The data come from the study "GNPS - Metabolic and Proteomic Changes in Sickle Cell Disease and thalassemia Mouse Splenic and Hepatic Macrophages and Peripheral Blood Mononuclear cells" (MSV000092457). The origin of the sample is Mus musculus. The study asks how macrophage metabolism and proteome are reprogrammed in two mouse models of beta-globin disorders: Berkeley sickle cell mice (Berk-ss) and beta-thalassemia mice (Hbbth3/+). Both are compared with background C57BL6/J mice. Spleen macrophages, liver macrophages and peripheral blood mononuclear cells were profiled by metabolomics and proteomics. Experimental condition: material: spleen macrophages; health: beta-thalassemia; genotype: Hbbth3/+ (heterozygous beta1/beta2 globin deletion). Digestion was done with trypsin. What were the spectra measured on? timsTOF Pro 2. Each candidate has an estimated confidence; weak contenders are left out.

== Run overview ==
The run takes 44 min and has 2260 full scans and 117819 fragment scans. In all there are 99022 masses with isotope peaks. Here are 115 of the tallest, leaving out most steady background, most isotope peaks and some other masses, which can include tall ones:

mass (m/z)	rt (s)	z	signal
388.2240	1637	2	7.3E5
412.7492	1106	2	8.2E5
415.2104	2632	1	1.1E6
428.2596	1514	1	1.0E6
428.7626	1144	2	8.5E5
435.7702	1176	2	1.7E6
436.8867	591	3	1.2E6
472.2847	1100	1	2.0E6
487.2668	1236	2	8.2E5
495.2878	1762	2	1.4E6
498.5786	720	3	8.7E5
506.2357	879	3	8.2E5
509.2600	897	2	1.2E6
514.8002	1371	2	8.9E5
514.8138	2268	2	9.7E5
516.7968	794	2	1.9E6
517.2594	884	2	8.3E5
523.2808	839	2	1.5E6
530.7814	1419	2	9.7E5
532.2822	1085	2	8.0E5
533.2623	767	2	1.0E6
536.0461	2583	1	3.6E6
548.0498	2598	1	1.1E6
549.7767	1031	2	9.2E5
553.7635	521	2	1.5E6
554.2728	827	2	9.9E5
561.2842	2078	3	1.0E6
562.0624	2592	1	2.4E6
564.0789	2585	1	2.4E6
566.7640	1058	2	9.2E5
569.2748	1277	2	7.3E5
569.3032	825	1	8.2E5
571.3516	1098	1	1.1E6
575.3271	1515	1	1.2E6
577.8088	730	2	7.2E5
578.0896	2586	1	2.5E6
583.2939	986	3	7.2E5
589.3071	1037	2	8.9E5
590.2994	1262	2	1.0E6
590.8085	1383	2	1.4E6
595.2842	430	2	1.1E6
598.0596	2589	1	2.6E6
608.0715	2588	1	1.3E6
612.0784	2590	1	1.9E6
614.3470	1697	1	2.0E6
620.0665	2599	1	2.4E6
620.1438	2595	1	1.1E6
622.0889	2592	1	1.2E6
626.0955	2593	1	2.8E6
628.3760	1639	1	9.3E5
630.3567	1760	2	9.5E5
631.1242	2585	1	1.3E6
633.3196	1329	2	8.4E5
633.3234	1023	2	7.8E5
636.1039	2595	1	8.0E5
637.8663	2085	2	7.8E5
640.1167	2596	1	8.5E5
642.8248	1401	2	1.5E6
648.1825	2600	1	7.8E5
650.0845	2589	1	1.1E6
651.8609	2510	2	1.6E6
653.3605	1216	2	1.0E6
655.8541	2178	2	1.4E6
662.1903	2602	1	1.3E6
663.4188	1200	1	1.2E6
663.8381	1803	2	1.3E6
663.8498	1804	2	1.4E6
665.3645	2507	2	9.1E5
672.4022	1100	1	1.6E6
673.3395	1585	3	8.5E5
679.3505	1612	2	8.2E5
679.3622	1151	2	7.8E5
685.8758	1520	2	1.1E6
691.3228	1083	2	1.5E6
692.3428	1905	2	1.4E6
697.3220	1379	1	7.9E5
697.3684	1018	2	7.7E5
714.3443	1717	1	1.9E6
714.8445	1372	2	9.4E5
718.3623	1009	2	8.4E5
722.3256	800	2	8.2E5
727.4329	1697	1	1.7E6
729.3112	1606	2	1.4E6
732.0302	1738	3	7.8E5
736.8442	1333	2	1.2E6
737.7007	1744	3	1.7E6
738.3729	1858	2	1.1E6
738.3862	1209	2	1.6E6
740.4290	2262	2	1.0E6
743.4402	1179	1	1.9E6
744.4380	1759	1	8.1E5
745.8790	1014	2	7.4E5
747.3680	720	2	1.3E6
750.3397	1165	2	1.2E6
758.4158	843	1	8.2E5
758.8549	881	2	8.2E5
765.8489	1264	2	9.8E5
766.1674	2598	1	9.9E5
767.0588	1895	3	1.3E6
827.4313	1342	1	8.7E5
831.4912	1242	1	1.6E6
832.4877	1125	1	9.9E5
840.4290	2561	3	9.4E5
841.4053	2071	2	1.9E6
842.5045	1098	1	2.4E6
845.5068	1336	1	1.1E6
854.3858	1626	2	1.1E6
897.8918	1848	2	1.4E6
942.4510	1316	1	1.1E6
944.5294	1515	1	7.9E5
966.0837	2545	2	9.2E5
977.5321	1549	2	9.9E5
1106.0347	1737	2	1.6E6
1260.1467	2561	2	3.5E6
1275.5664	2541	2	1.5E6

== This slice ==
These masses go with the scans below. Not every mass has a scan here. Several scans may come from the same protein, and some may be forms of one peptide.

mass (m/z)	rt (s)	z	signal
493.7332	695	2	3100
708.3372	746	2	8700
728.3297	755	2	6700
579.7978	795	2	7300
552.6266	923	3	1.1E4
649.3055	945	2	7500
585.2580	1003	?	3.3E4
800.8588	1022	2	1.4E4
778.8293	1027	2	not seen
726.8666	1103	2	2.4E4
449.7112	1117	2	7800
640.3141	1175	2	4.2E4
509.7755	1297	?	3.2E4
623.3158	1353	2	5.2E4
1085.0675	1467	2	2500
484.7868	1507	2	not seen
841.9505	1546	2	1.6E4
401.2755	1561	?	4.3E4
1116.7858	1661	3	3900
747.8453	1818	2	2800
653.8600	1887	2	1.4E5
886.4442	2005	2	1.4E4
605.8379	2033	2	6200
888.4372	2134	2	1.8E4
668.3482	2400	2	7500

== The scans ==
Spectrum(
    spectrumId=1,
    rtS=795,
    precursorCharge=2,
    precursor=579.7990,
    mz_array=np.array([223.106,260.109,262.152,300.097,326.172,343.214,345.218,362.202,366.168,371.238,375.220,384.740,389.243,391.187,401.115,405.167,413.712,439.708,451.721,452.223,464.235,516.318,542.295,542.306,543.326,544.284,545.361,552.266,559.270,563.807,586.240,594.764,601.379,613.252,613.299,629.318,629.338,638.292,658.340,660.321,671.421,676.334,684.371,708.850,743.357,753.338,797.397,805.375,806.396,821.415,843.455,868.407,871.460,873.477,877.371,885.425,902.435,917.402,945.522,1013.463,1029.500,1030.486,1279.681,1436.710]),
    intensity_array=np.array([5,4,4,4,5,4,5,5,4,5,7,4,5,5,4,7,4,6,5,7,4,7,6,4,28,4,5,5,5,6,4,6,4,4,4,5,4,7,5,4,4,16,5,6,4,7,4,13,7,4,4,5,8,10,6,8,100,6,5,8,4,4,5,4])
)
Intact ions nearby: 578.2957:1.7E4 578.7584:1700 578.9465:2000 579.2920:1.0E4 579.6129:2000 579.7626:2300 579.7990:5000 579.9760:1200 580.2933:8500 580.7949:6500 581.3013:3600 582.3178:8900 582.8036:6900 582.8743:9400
Assignment: KQPEVWESR
Probability correct: 0.99
Source protein: SUN domain-containing protein 2 (Sun2, Q8BJS4)
Peak labels: 262.152 y2, 391.187 y3, 451.721 y7++, 559.270 y4-H2O, 658.340 y5-H2O, 676.334 y5, 805.375 y6, 885.425 y7-NH3, 902.435 y7, 1013.463 y8-NH3, 1030.486 y8

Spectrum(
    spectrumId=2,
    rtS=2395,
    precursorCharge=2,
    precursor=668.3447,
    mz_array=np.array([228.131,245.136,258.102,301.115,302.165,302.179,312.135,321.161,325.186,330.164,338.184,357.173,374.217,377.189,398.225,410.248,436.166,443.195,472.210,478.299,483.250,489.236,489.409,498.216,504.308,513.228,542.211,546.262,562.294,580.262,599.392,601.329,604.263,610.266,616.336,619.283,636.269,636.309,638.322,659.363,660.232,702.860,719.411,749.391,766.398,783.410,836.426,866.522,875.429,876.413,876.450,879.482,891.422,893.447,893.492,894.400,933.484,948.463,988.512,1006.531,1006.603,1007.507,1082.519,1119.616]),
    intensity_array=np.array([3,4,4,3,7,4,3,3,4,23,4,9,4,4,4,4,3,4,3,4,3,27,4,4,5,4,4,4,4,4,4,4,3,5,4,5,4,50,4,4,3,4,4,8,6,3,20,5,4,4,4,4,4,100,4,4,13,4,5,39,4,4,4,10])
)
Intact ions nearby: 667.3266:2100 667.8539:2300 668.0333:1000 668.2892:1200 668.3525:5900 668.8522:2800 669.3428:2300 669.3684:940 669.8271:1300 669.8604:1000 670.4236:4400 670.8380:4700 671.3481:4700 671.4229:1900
Assignment: TDLLGSIFGQER
Probability correct: 0.99
Source protein: Nesprin-3 (Syne3, Q4FZC9)
Peak labels: 330.164 b3, 472.210 y4-NH3, 489.236 y4, 619.283 y5-NH3, 636.309 y5, 749.391 y6, 836.426 y7, 875.429 y8-H2O, 876.413 y8-NH3, 893.447 y8, 988.512 y9-H2O, 1006.531 y9, 1119.616 y10

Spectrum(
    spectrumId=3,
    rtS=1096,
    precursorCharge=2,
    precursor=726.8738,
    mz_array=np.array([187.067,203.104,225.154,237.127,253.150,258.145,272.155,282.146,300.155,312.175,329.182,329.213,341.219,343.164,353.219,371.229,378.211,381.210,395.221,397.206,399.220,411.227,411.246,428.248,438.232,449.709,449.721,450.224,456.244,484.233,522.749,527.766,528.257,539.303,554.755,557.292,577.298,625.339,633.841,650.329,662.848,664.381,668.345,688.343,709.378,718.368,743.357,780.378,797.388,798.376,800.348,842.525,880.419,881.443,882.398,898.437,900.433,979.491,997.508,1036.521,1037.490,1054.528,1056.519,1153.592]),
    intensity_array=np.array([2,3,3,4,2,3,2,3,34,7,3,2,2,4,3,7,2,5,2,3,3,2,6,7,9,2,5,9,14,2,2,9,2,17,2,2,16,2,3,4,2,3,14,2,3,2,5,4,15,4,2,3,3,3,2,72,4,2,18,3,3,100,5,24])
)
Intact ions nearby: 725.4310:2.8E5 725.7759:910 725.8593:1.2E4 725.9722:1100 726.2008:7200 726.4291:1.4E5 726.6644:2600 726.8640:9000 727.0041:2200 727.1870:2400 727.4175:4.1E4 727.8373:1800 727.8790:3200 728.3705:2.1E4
Assignment: EGIVGVTEEQVHR
Probability correct: 0.99
Source protein: SUN domain-containing protein 2 (Sun2, Q8BJS4)
Peak labels: 258.145 int(GVT), 282.146 b3-H2O, 300.155 b3, 312.175 y2, 371.229 a4, 381.210 b4-H2O, 399.220 b4, 411.246 y3, 428.248 a5, 438.232 b5-H2O, 449.721 y7++, 456.244 b5, 527.766 y9++, 539.303 y4, 577.298 y10++, 633.841 y11++, 650.329 y5-H2O, 668.345 y5, 797.388 y6, 880.419 y7-H2O, 898.437 y7, 979.491 y8-H2O, 997.508 y8, 1036.521 y9-H2O, 1037.490 y9-NH3, 1054.528 y9, 1153.592 y10

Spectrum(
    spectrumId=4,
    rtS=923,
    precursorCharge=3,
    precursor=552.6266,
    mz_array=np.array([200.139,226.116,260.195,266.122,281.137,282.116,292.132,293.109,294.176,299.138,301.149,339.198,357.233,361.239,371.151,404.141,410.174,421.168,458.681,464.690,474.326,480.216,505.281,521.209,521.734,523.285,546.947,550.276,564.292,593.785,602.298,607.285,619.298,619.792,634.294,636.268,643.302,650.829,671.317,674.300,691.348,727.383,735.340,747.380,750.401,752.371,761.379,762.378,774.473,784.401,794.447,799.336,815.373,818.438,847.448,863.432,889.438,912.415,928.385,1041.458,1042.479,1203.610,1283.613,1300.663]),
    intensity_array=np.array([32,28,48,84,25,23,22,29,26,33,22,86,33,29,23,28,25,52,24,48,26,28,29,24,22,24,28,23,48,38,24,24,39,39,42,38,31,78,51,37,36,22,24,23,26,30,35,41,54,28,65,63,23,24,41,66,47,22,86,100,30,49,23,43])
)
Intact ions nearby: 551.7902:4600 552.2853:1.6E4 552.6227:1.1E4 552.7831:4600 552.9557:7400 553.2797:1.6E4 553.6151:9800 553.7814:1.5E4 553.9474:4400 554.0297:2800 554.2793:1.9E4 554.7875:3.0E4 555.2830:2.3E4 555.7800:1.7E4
Assignment: KNIPEGSHQYELLK
Probability correct: 0.90
Source protein: MOB kinase activator 1A (Mob1a, Q921Y0) (or a close relative)
Peak labels: 226.116 b2-NH3, 260.195 y2, 339.198 b3-NH3, 410.174 int(GSHQ), 546.947 precursor-NH3+++, 593.785 y10-NH3++, 602.298 y10++, 636.268 int(PEGSHQ), 650.829 y11++, 863.432 b8, 1203.610 y10, 1283.613 b11, 1300.663 y11

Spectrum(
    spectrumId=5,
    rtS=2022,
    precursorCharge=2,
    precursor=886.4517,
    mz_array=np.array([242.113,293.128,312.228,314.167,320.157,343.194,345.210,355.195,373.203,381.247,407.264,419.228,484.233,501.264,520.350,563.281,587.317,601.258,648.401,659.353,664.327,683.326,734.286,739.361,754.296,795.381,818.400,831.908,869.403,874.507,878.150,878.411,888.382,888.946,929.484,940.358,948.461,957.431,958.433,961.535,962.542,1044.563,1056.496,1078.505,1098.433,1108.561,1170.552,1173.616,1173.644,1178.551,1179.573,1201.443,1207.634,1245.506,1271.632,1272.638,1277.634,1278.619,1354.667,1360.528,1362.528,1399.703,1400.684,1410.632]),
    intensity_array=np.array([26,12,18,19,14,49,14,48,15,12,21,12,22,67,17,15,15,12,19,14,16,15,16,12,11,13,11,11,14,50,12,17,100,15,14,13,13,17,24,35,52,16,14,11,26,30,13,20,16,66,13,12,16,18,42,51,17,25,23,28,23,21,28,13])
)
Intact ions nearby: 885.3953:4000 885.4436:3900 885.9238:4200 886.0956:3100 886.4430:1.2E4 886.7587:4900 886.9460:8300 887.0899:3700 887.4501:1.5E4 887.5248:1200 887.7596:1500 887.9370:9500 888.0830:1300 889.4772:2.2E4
Assignment: TGTLQYM(ox)SPEQLFLK
Probability correct: 0.99
Source protein: Interferon-induced, double-stranded RNA-activated protein kinase (Eif2ak2, Q03963)
Peak labels: 242.113 b3-H2O, 343.194 int(TLQ), 345.210 a4, 355.195 b4-H2O, 373.203 b4, 407.264 y3, 484.233 b5-NH3, 501.264 b5, 520.350 y4, 648.401 y5, 664.327 b6, 874.507 y7, 961.535 y8, 1044.563 y9-CH4SO, 1108.561 y9, 1207.634 y10-CH4SO, 1271.632 y10, 1272.638 y10 iso1, 1399.703 y11

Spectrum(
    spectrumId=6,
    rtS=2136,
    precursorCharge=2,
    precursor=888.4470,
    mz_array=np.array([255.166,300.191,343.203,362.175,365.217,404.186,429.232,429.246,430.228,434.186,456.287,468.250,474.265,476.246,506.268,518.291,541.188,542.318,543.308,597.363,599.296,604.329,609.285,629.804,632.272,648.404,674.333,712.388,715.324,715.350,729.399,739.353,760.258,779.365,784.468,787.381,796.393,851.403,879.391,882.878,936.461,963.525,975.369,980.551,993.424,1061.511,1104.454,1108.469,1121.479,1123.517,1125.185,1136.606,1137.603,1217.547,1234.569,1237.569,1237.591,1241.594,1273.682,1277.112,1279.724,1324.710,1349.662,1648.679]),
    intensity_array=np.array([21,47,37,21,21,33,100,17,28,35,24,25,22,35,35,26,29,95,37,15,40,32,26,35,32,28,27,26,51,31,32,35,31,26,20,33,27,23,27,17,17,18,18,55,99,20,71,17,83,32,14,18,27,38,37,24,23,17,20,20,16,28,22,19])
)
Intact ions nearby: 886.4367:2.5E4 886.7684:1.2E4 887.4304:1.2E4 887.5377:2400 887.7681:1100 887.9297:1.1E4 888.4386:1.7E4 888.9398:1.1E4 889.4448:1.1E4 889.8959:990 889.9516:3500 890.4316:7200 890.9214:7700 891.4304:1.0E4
Assignment: SVLELLQDYSETHNK
Probability correct: 0.90
Source protein: Interferon-induced very large GTPase 1 (Gvin1, Q80SU7)
Peak labels: 300.191 b3, 429.232 b4, 542.318 b5, 674.333 y11++, 715.324 y6, 993.424 y8, 1104.454 y9-NH3, 1121.479 y9, 1217.547 y10-NH3, 1234.569 y10

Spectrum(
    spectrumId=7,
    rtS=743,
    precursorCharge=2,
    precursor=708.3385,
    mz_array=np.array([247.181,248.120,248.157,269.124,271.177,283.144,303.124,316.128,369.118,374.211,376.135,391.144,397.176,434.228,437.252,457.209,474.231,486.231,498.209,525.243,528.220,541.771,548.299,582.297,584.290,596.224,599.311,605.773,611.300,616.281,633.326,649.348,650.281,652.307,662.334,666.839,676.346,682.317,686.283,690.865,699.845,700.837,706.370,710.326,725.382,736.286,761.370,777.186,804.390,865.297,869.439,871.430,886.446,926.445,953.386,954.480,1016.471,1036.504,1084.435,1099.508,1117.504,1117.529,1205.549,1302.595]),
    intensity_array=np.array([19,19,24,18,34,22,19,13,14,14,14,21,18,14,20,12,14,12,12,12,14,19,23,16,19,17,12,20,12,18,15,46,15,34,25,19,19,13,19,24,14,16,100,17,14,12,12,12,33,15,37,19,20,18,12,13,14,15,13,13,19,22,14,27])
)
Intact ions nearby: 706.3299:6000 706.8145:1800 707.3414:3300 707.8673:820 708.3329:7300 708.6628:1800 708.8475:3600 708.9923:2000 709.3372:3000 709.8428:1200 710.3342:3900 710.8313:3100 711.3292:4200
Assignment: IGQTM(ox)YGTGSGVTK
Probability correct: 0.99
Source protein: Interferon-induced, double-stranded RNA-activated protein kinase (Eif2ak2, Q03963)
Peak labels: 248.157 y2, 271.177 a3, 548.299 y6, 649.348 y7, 676.346 precursor-CH4SO++, 682.317 a6, 699.845 precursor-NH3++, 706.370 y8, 710.326 b6, 804.390 b8-CH4SO, 869.439 y9, 1016.471 y10, 1099.508 y11-H2O, 1117.529 y11, 1302.595 y13

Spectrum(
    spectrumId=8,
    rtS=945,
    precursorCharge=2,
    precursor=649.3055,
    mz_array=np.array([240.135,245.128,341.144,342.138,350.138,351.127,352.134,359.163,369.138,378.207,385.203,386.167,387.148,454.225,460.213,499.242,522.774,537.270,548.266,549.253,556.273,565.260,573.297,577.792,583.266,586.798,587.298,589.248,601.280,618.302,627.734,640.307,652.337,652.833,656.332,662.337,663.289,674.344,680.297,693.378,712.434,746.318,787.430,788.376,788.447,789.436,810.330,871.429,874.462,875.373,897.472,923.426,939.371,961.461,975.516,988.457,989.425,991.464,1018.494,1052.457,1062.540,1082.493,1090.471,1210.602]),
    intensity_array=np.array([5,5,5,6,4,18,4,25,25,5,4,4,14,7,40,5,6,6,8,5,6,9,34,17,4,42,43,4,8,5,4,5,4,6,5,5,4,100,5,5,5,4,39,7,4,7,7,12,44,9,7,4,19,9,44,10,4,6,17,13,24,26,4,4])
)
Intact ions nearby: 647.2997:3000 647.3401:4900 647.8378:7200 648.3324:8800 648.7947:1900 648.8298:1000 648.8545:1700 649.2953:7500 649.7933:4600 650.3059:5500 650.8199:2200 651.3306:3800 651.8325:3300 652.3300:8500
Assignment: C(pyrocam)RKAYFGGEAR
Probability correct: 0.25
Source protein: E3 ubiquitin-protein ligase MYCBP2 (Mycbp2, Q7TPH6), if the peptide is right
Peak labels: 245.128 y5++, 499.242 b4, 618.302 y6-H2O, 640.307 precursor-H2O++, 923.426 b8, 1052.457 b9

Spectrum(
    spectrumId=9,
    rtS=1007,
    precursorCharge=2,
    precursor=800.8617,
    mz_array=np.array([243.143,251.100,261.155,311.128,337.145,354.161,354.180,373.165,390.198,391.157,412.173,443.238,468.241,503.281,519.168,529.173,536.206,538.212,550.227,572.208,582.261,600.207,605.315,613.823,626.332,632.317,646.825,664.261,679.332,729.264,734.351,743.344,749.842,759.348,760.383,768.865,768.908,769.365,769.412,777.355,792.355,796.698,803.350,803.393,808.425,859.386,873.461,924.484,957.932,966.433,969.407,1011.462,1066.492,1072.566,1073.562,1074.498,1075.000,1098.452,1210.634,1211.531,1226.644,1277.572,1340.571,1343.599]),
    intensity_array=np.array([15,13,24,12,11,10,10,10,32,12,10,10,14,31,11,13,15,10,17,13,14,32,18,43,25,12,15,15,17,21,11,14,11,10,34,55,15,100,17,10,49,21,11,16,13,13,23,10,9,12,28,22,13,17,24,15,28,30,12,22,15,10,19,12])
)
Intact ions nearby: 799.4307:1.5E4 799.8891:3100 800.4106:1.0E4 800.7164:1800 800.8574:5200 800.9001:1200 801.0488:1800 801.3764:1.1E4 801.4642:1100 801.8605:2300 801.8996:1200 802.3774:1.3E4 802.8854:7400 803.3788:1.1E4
Assignment: DEM(ox)HAQLQELENK
Probability correct: 0.99
Source protein: SUN domain-containing protein 2 (Sun2, Q8BJS4)
Peak labels: 243.143 y2-H2O, 261.155 y2, 373.165 y3-NH3, 390.198 y3, 412.173 b7-H2O++, 503.281 y4, 529.173 b4, 536.206 b5-CH4SO, 572.208 a5, 600.207 b5, 605.315 y10++, 632.317 y5, 734.351 y12-H2O++, 743.344 y12++, 760.383 y6, 768.865 precursor-CH4SO++, 769.365 precursor-CH4SO++ iso1, 777.355 b7-CH4SO, 792.355 precursor-NH3++, 873.461 y7, 969.407 b8, 1072.566 y9, 1098.452 b9, 1211.531 b10, 1340.571 b11

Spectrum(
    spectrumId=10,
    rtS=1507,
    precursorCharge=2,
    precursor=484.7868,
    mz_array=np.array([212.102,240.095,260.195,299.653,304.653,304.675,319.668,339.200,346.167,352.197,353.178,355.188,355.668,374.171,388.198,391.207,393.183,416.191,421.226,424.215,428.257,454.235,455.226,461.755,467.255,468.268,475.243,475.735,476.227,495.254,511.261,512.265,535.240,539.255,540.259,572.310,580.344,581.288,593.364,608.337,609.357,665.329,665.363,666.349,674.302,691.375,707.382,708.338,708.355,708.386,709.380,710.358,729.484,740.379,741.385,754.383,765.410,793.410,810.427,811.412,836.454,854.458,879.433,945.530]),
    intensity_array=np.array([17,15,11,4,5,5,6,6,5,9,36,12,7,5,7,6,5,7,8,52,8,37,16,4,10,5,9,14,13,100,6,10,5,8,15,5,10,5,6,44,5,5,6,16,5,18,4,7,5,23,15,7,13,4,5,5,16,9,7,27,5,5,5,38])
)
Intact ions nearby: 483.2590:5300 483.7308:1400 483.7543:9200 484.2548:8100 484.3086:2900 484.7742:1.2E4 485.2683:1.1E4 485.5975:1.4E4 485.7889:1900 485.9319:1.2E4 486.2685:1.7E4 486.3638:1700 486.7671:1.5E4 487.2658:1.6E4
Assignment: QE(-h2o)LAALTLK
Probability correct: 0.20
Not ruled out: QELAALT(-h2o)LK (confidence 0.05)
The fragments leave the site open.
Source protein: SUN domain-containing protein 2 (Sun2, Q8BJS4), if the peptide is right
Peak labels (top candidate): 212.102 a2, 240.095 b2, 260.195 y2, 353.178 b3, 424.215 b4, 467.255 a5, 495.254 b5, 580.344 a6, 608.337 b6, 691.375 b7-H2O, 709.380 b7, 729.484 y7

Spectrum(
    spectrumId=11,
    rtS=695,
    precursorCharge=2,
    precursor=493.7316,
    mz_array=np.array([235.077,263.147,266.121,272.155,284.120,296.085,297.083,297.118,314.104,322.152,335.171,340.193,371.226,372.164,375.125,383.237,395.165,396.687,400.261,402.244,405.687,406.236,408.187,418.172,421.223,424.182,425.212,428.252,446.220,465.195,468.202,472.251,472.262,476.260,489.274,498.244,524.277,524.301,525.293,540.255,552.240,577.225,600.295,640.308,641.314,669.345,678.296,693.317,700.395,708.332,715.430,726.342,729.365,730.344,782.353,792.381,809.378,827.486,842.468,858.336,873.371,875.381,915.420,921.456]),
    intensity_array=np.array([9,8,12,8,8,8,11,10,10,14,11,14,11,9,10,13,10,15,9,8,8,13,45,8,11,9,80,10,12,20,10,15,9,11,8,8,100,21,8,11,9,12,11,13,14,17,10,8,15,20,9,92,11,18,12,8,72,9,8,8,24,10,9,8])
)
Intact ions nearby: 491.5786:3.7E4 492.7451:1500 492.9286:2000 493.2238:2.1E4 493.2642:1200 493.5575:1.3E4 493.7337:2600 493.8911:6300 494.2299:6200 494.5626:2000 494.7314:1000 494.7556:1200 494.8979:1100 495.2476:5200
Assignment: IM(ox)SDVYSR
Probability correct: 0.98
Source protein: A-kinase anchor protein 13 (Akap13, E9Q394)
Peak labels: 408.187 y3-NH3, 425.212 y3, 465.195 int(SDVY), 524.277 y4, 708.332 y6-H2O, 726.342 y6, 809.378 y7-CH4SO, 873.371 y7

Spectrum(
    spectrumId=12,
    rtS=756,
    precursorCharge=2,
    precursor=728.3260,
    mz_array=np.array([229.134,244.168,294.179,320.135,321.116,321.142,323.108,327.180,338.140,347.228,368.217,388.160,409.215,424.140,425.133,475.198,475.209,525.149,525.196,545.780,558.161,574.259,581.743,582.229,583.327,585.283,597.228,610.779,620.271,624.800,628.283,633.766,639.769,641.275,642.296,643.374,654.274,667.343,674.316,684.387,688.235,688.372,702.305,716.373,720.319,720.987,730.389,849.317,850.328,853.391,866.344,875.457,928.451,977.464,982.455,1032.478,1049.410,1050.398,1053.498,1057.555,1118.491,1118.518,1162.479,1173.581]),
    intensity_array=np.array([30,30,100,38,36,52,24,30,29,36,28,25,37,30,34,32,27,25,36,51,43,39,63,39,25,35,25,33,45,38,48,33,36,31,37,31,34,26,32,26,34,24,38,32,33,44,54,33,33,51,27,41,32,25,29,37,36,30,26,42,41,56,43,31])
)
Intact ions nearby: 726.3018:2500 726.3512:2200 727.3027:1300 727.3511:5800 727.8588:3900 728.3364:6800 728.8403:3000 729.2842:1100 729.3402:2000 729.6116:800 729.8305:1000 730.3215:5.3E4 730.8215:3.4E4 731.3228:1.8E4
Assignment: AEHHQDSEDLFK
Probability correct: 0.99
Source protein: SUN domain-containing protein 2 (Sun2, Q8BJS4)
Peak labels: 294.179 y2, 320.135 b3-H2O, 338.140 b3, 475.209 b4, 525.196 b9++, 581.743 b10++, 628.283 y10++, 853.391 y7, 1049.410 b9, 1118.518 y9, 1162.479 b10

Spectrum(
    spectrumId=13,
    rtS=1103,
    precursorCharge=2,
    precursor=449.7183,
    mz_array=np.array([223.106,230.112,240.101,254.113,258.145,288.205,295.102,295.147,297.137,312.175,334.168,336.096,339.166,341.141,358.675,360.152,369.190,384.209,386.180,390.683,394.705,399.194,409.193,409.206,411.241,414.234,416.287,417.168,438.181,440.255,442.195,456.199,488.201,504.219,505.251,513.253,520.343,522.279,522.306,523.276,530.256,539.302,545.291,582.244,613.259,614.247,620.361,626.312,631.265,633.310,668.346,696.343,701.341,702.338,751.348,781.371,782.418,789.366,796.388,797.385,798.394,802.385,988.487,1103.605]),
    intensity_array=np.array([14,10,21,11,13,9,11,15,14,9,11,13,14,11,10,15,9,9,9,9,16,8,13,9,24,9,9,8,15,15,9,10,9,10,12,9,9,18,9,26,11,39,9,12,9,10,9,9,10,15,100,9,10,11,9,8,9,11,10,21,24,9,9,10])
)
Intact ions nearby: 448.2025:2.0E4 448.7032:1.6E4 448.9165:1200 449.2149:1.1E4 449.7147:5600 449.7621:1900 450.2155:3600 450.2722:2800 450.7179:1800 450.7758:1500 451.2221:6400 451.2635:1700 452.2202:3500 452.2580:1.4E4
Against scan 3, the neutral mass is about 554.31 Da lighter. The peaks in common include that scan's y2, y3, y4, y5 and y6.
Assignment: TEEQVHR
Probability correct: 0.99
Source protein: SUN domain-containing protein 2 (Sun2, Q8BJS4)
Peak labels: 295.147 y2-NH3, 312.175 y2, 390.683 y6-NH3++, 399.194 y6++, 411.241 y3, 488.201 b4, 522.279 y4-NH3, 539.302 y4, 668.346 y5, 797.385 y6

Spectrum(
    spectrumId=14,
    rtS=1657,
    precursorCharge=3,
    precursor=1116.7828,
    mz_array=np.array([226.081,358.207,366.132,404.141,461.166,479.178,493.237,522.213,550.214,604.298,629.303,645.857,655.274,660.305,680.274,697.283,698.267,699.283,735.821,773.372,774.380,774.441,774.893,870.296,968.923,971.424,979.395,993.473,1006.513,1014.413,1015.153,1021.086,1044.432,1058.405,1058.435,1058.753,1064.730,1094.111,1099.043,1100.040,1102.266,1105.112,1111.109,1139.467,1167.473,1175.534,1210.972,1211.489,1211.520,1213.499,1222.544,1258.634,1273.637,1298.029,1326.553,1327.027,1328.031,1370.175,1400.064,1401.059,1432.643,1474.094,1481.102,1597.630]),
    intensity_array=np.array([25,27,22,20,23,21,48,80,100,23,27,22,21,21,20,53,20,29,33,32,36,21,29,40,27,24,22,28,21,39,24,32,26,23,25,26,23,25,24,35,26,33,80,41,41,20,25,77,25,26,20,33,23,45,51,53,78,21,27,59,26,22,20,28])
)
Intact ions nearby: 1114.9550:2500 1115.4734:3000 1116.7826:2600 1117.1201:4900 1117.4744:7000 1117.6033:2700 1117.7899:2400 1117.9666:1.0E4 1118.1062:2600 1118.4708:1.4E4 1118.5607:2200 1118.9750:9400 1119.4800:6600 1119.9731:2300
Assignment: ASEDFFGSSSGYSSEDDLAGYTDSDQHSSGSR
Probability correct: 0.60
Source protein: SUN domain-containing protein 2 (Sun2, Q8BJS4), if the peptide is right
Peak labels: 479.178 int(SEDF), 493.237 y5, 550.214 b5, 697.283 b6, 1058.405 y10-NH3, 1111.109 precursor-NH3+++, 1167.473 y22++, 1298.029 y25++, 1400.064 y27++

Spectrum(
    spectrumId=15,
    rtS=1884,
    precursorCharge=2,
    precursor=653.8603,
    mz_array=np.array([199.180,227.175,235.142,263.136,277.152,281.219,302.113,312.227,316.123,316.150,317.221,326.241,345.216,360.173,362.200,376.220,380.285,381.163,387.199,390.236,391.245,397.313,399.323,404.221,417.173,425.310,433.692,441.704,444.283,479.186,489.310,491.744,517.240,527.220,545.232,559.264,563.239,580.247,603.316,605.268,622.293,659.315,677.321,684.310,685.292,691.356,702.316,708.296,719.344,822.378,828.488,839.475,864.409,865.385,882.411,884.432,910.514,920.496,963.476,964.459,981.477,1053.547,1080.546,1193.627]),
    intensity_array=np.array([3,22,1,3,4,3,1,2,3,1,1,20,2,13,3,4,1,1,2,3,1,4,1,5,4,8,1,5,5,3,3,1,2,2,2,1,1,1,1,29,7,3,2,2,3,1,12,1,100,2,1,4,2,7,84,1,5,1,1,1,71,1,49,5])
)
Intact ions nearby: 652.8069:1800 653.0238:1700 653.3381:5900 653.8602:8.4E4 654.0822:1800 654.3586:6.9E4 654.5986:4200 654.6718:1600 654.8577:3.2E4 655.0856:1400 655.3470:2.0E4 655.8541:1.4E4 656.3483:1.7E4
Assignment: unknown

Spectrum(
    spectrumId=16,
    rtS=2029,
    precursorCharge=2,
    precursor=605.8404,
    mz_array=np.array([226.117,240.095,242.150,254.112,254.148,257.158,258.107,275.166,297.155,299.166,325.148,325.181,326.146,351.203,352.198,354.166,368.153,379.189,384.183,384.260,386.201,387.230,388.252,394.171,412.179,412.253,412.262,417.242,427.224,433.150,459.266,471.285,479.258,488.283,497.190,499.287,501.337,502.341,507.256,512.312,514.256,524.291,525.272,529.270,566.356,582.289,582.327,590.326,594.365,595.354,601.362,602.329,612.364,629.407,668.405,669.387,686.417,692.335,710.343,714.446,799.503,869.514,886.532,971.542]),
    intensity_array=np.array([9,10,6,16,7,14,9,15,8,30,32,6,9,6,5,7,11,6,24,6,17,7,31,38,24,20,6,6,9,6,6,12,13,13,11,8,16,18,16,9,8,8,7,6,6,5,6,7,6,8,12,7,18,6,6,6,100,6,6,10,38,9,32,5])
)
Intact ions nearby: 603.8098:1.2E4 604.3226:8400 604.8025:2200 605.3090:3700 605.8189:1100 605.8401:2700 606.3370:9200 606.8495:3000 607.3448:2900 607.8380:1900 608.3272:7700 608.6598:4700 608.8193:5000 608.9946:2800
Assignment: (pyro)-EAAASLGQILQK
Probability correct: 0.75
Source protein: SUN domain-containing protein 2 (Sun2, Q8BJS4), if the peptide is right
Peak labels: 226.117 a3, 242.150 int(QI), 254.112 b3, 257.158 y2-H2O, 275.166 y2, 297.155 a4, 325.148 b4, 386.201 int(SLGQ), 388.252 y3, 394.171 b5-H2O, 412.179 b5, 412.253 int(LGQI), 501.337 y4, 507.256 b6-H2O, 525.272 b6, 582.289 b7, 612.364 y5-NH3, 629.407 y5, 669.387 y6-NH3, 686.417 y6, 692.335 b8-H2O, 710.343 b8, 799.503 y7, 869.514 y8-NH3, 886.532 y8

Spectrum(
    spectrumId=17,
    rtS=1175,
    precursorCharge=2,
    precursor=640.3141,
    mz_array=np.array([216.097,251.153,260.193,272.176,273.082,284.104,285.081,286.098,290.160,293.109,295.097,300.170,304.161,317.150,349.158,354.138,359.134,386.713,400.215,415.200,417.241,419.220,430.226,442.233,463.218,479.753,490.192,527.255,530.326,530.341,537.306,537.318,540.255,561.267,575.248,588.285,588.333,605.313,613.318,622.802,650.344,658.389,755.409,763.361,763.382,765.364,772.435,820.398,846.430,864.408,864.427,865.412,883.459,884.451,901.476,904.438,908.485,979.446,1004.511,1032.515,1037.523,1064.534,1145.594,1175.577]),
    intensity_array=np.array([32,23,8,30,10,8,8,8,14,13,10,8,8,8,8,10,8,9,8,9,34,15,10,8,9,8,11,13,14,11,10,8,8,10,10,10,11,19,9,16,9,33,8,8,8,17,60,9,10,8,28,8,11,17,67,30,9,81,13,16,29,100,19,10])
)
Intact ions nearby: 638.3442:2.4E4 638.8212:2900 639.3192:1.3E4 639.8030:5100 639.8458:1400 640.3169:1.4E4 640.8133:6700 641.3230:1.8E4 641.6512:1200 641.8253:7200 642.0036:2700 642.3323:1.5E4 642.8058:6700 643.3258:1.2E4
Assignment: SQYENQLLER
Probability correct: 0.99
Source protein: Interferon-induced very large GTPase 1 (Gvin1, Q80SU7)
Peak labels: 216.097 b2, 304.161 y2, 386.713 y6++, 400.215 y3-NH3, 417.241 y3, 442.233 y7-H2O++, 490.192 b4-H2O, 530.326 y4, 588.285 y9-NH3++, 658.389 y5, 755.409 y6-NH3, 772.435 y6, 883.459 y7-H2O, 884.451 y7-NH3, 901.476 y7, 1064.534 y8, 1175.577 y9-NH3

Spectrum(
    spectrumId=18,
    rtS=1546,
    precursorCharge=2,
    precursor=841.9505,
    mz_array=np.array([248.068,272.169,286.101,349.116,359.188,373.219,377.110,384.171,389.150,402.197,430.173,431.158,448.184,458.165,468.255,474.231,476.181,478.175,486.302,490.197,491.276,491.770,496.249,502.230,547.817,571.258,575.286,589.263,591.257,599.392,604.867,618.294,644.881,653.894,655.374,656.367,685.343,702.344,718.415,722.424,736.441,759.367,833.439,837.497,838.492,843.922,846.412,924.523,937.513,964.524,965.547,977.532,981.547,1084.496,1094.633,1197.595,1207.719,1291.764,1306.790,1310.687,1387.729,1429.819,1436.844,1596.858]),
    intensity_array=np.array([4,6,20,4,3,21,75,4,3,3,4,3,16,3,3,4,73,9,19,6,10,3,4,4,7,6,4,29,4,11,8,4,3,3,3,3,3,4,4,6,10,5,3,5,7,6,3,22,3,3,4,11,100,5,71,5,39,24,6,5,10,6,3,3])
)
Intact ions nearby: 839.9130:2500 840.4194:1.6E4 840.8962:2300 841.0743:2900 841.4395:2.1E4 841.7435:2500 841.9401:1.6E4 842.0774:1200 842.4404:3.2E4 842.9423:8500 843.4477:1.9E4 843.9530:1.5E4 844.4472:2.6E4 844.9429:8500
Assignment: SC(cam)EVIIGSTHILTPR
Probability correct: 0.99
Source protein: Syntaxin-binding protein 3 (Stxbp3, Q60770)
Peak labels: 248.068 b2, 272.169 y2, 349.116 a3, 373.219 y3, 377.110 b3, 389.150 int(C(cam)EV), 448.184 a4, 458.165 b4-H2O, 476.181 b4, 486.302 y4, 491.276 y9++, 502.230 int(C(cam)EVI), 547.817 y10++, 571.258 b5-H2O, 589.263 b5, 599.392 y5, 644.881 y12-H2O++, 653.894 y12++, 702.344 b6, 718.415 y13++, 736.441 y6, 759.367 b7, 833.439 precursor-NH3++, 837.497 y7, 846.412 b8, 924.523 y8, 964.524 y9-NH3, 981.547 y9, 1084.496 b10, 1094.633 y10, 1197.595 b11, 1207.719 y11, 1306.790 y12, 1310.687 b12

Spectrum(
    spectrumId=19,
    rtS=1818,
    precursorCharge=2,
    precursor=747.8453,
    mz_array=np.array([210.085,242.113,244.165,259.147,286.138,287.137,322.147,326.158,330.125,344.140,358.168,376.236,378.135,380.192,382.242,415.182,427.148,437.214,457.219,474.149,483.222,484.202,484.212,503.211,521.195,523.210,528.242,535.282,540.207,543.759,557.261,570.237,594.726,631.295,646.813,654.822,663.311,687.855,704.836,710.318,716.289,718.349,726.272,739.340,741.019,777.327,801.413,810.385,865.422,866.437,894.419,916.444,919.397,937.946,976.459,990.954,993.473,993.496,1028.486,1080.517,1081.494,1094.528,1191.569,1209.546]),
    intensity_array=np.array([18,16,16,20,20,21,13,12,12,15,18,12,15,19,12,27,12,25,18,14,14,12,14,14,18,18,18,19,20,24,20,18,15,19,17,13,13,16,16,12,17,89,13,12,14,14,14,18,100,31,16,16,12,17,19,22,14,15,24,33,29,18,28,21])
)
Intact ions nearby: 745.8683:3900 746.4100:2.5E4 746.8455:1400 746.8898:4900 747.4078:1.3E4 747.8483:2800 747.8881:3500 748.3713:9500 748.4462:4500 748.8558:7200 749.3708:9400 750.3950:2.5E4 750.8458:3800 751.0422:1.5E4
Assignment: ADVESQFPDW(diox)IR
Probability correct: 0.85
Source protein: SUN domain-containing protein 2 (Sun2, Q8BJS4)
Peak labels: 286.138 b3, 415.182 b4, 484.202 b5-H2O, 654.822 y10++, 718.349 y5, 739.340 precursor-NH3++, 777.327 b7, 865.422 y6, 976.459 y7-NH3, 993.473 y7, 1080.517 y8, 1209.546 y9

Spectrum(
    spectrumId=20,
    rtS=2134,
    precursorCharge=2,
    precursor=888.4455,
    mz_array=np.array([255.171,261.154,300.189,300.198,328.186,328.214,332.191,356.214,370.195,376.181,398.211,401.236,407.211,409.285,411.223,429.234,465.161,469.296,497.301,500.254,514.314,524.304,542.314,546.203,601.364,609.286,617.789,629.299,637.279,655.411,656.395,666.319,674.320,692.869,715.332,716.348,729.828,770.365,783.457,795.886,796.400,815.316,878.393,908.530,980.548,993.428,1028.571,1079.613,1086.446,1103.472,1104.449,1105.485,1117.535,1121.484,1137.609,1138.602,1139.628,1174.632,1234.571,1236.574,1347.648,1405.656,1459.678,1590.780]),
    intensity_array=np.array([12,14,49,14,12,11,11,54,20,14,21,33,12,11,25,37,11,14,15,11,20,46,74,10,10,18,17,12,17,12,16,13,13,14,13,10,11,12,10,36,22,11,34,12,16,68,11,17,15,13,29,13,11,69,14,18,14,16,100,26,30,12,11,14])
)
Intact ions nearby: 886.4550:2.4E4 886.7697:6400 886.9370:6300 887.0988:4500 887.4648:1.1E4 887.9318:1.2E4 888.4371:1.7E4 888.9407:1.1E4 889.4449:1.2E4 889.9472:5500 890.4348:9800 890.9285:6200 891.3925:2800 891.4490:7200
Same precursor as scan 6 and at about the same time. Recurring here: scan 6's b3, b4, b5, y6, y8, y9, y10 and y11++.
Assignment: SVLELLQDYSETHNK
Probability correct: 0.99
Source protein: Interferon-induced very large GTPase 1 (Gvin1, Q80SU7)
Peak labels: 261.154 y2, 300.189 b3, 356.214 int(LEL), 398.211 y3, 401.236 a4, 411.223 b4-H2O, 429.234 b4, 469.296 int(LELL), 524.304 b5-H2O, 542.314 b5, 609.286 y10-NH3++, 617.789 y10++, 655.411 b6, 674.320 y11++, 715.332 y6, 729.828 y12-H2O++, 783.457 b7, 878.393 y7, 993.428 y8, 1103.472 y9-H2O, 1104.449 y9-NH3, 1121.484 y9, 1234.571 y10, 1347.648 y11, 1459.678 y12-NH3

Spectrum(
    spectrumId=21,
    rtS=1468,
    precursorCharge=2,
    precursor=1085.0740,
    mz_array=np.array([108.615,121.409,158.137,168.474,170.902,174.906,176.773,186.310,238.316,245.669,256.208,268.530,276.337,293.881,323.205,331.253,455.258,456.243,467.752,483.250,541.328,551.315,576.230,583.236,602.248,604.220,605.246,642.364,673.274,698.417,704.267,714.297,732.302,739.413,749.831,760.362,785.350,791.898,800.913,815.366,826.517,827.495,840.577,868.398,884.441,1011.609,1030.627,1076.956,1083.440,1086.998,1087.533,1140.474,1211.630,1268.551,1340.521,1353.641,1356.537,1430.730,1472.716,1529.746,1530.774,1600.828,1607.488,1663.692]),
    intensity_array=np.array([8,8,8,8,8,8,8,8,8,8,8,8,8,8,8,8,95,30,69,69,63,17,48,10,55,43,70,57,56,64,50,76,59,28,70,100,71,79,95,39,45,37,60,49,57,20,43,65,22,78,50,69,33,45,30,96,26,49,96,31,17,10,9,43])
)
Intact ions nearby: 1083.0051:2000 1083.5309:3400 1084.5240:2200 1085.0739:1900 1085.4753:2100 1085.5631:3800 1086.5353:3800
Assignment: AAEALLATC(cam)QEGQKPEILAR
Probability correct: 0.90
Source protein: Nesprin-3 (Syne3, Q4FZC9)
Peak labels: 456.243 b5, 551.315 b6-H2O, 698.417 y6, 791.898 y14-H2O++, 800.913 y14++, 826.517 y7, 1011.609 y9, 1529.746 y13, 1600.828 y14

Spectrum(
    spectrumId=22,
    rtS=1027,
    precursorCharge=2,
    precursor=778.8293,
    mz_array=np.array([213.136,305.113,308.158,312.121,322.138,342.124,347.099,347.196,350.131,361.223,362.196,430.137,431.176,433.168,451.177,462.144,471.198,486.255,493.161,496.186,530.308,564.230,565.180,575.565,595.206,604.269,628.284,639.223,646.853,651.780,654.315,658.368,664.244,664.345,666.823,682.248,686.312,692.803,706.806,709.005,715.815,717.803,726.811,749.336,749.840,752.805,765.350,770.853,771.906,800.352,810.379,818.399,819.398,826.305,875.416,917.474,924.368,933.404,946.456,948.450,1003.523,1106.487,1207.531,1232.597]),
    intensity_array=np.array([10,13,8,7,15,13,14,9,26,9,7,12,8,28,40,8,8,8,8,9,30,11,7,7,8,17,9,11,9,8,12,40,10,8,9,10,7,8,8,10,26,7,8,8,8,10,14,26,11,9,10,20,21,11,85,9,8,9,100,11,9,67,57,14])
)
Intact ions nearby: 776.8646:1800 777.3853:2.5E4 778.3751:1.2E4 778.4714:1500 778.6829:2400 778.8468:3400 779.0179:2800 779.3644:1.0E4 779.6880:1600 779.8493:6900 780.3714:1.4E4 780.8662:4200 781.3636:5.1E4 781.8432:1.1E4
Assignment: DAYTC(cam)AGC(cam)GAFVHK
Probability correct: 0.99
Source protein: A-kinase anchor protein 13 (Akap13, E9Q394)
Peak labels: 322.138 a3, 350.131 b3, 433.168 b4-H2O, 451.177 b4, 496.186 int(AYTC(cam)), 530.308 y4, 604.269 y11++, 658.368 y6, 664.244 b6-H2O, 682.248 b6, 818.399 y7, 819.398 y7 iso1, 875.416 y8, 946.456 y9, 1106.487 y10, 1207.531 y11

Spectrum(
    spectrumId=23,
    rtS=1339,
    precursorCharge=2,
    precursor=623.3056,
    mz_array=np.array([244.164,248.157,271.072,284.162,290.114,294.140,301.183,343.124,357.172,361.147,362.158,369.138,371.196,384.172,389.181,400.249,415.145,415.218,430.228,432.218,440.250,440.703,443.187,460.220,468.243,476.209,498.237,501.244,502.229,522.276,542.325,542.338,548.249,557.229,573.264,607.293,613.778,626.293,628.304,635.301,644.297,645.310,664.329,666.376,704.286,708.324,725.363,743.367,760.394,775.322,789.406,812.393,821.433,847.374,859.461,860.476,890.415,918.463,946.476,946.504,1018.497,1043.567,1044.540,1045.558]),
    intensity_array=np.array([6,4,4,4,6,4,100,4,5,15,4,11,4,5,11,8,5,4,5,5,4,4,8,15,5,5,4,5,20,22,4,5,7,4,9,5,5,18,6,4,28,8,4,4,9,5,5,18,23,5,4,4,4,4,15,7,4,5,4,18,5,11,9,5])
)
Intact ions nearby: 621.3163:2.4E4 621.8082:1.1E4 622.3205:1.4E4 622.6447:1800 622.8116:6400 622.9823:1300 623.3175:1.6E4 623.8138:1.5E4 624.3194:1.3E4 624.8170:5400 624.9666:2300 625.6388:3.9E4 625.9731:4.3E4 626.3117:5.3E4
Assignment: unidentified

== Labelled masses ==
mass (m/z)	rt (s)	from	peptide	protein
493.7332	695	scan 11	IM(ox)SDVYSR	Akap13
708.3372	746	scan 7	IGQTM(ox)YGTGSGVTK	Eif2ak2
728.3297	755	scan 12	AEHHQDSEDLFK	Sun2
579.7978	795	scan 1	KQPEVWESR	Sun2
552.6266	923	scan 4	KNIPEGSHQYELLK	Mob1a (or a close relative)
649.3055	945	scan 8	C(pyrocam)RKAYFGGEAR (only a guess)	Mycbp2, if the peptide is right
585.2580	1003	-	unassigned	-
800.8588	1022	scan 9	DEM(ox)HAQLQELENK	Sun2
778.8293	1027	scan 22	DAYTC(cam)AGC(cam)GAFVHK	Akap13
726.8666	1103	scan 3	EGIVGVTEEQVHR	Sun2
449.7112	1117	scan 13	TEEQVHR	Sun2
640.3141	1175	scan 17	SQYENQLLER	Gvin1
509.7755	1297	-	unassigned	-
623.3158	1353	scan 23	unassigned	-
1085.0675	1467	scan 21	AAEALLATC(cam)QEGQKPEILAR	Syne3
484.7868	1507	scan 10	QE(-h2o)LAALTLK (only a guess)	Sun2, if the peptide is right
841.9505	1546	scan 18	SC(cam)EVIIGSTHILTPR	Stxbp3
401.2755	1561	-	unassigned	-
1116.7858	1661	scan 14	ASEDFFGSSSGYSSEDDLAGYTDSDQHSSGSR (uncertain)	Sun2, if the peptide is right
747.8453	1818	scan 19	ADVESQFPDW(diox)IR	Sun2
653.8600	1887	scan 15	unassigned	-
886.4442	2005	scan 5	TGTLQYM(ox)SPEQLFLK	Eif2ak2
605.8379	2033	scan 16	(pyro)-EAAASLGQILQK (uncertain)	Sun2, if the peptide is right
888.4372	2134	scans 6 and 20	SVLELLQDYSETHNK	Gvin1
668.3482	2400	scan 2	TDLLGSIFGQER	Syne3

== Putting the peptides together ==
- Scans 1, 3, 9, 12, 13 and 19: 6 peptides of SUN domain-containing protein 2 (Sun2, Q8BJS4). These scans cover residues 270-278, 378-389, 465-476, 493-505 and 532-544 of its 731 residues. Scans 10, 14 and 16 may belong here too.
- Scans 2 and 21: 2 peptides of Nesprin-3 (Syne3, Q4FZC9). These scans cover residues 67-86 and 502-513 of its 975 residues.
- Scans 5 and 7: 2 peptides of Interferon-induced, double-stranded RNA-activated protein kinase (Eif2ak2, Q03963). These scans cover residues 132-145 and 412-426 of its 515 residues.
- Scans 6, 17 and 20: 2 peptides of Interferon-induced very large GTPase 1 (Gvin1, Q80SU7). These scans cover residues 1337-1351 and 1864-1873 of its 2427 residues.
- Scans 11 and 22: 2 peptides of A-kinase anchor protein 13 (Akap13, E9Q394). These scans cover residues 1779-1792 and 1978-1985 of its 2776 residues.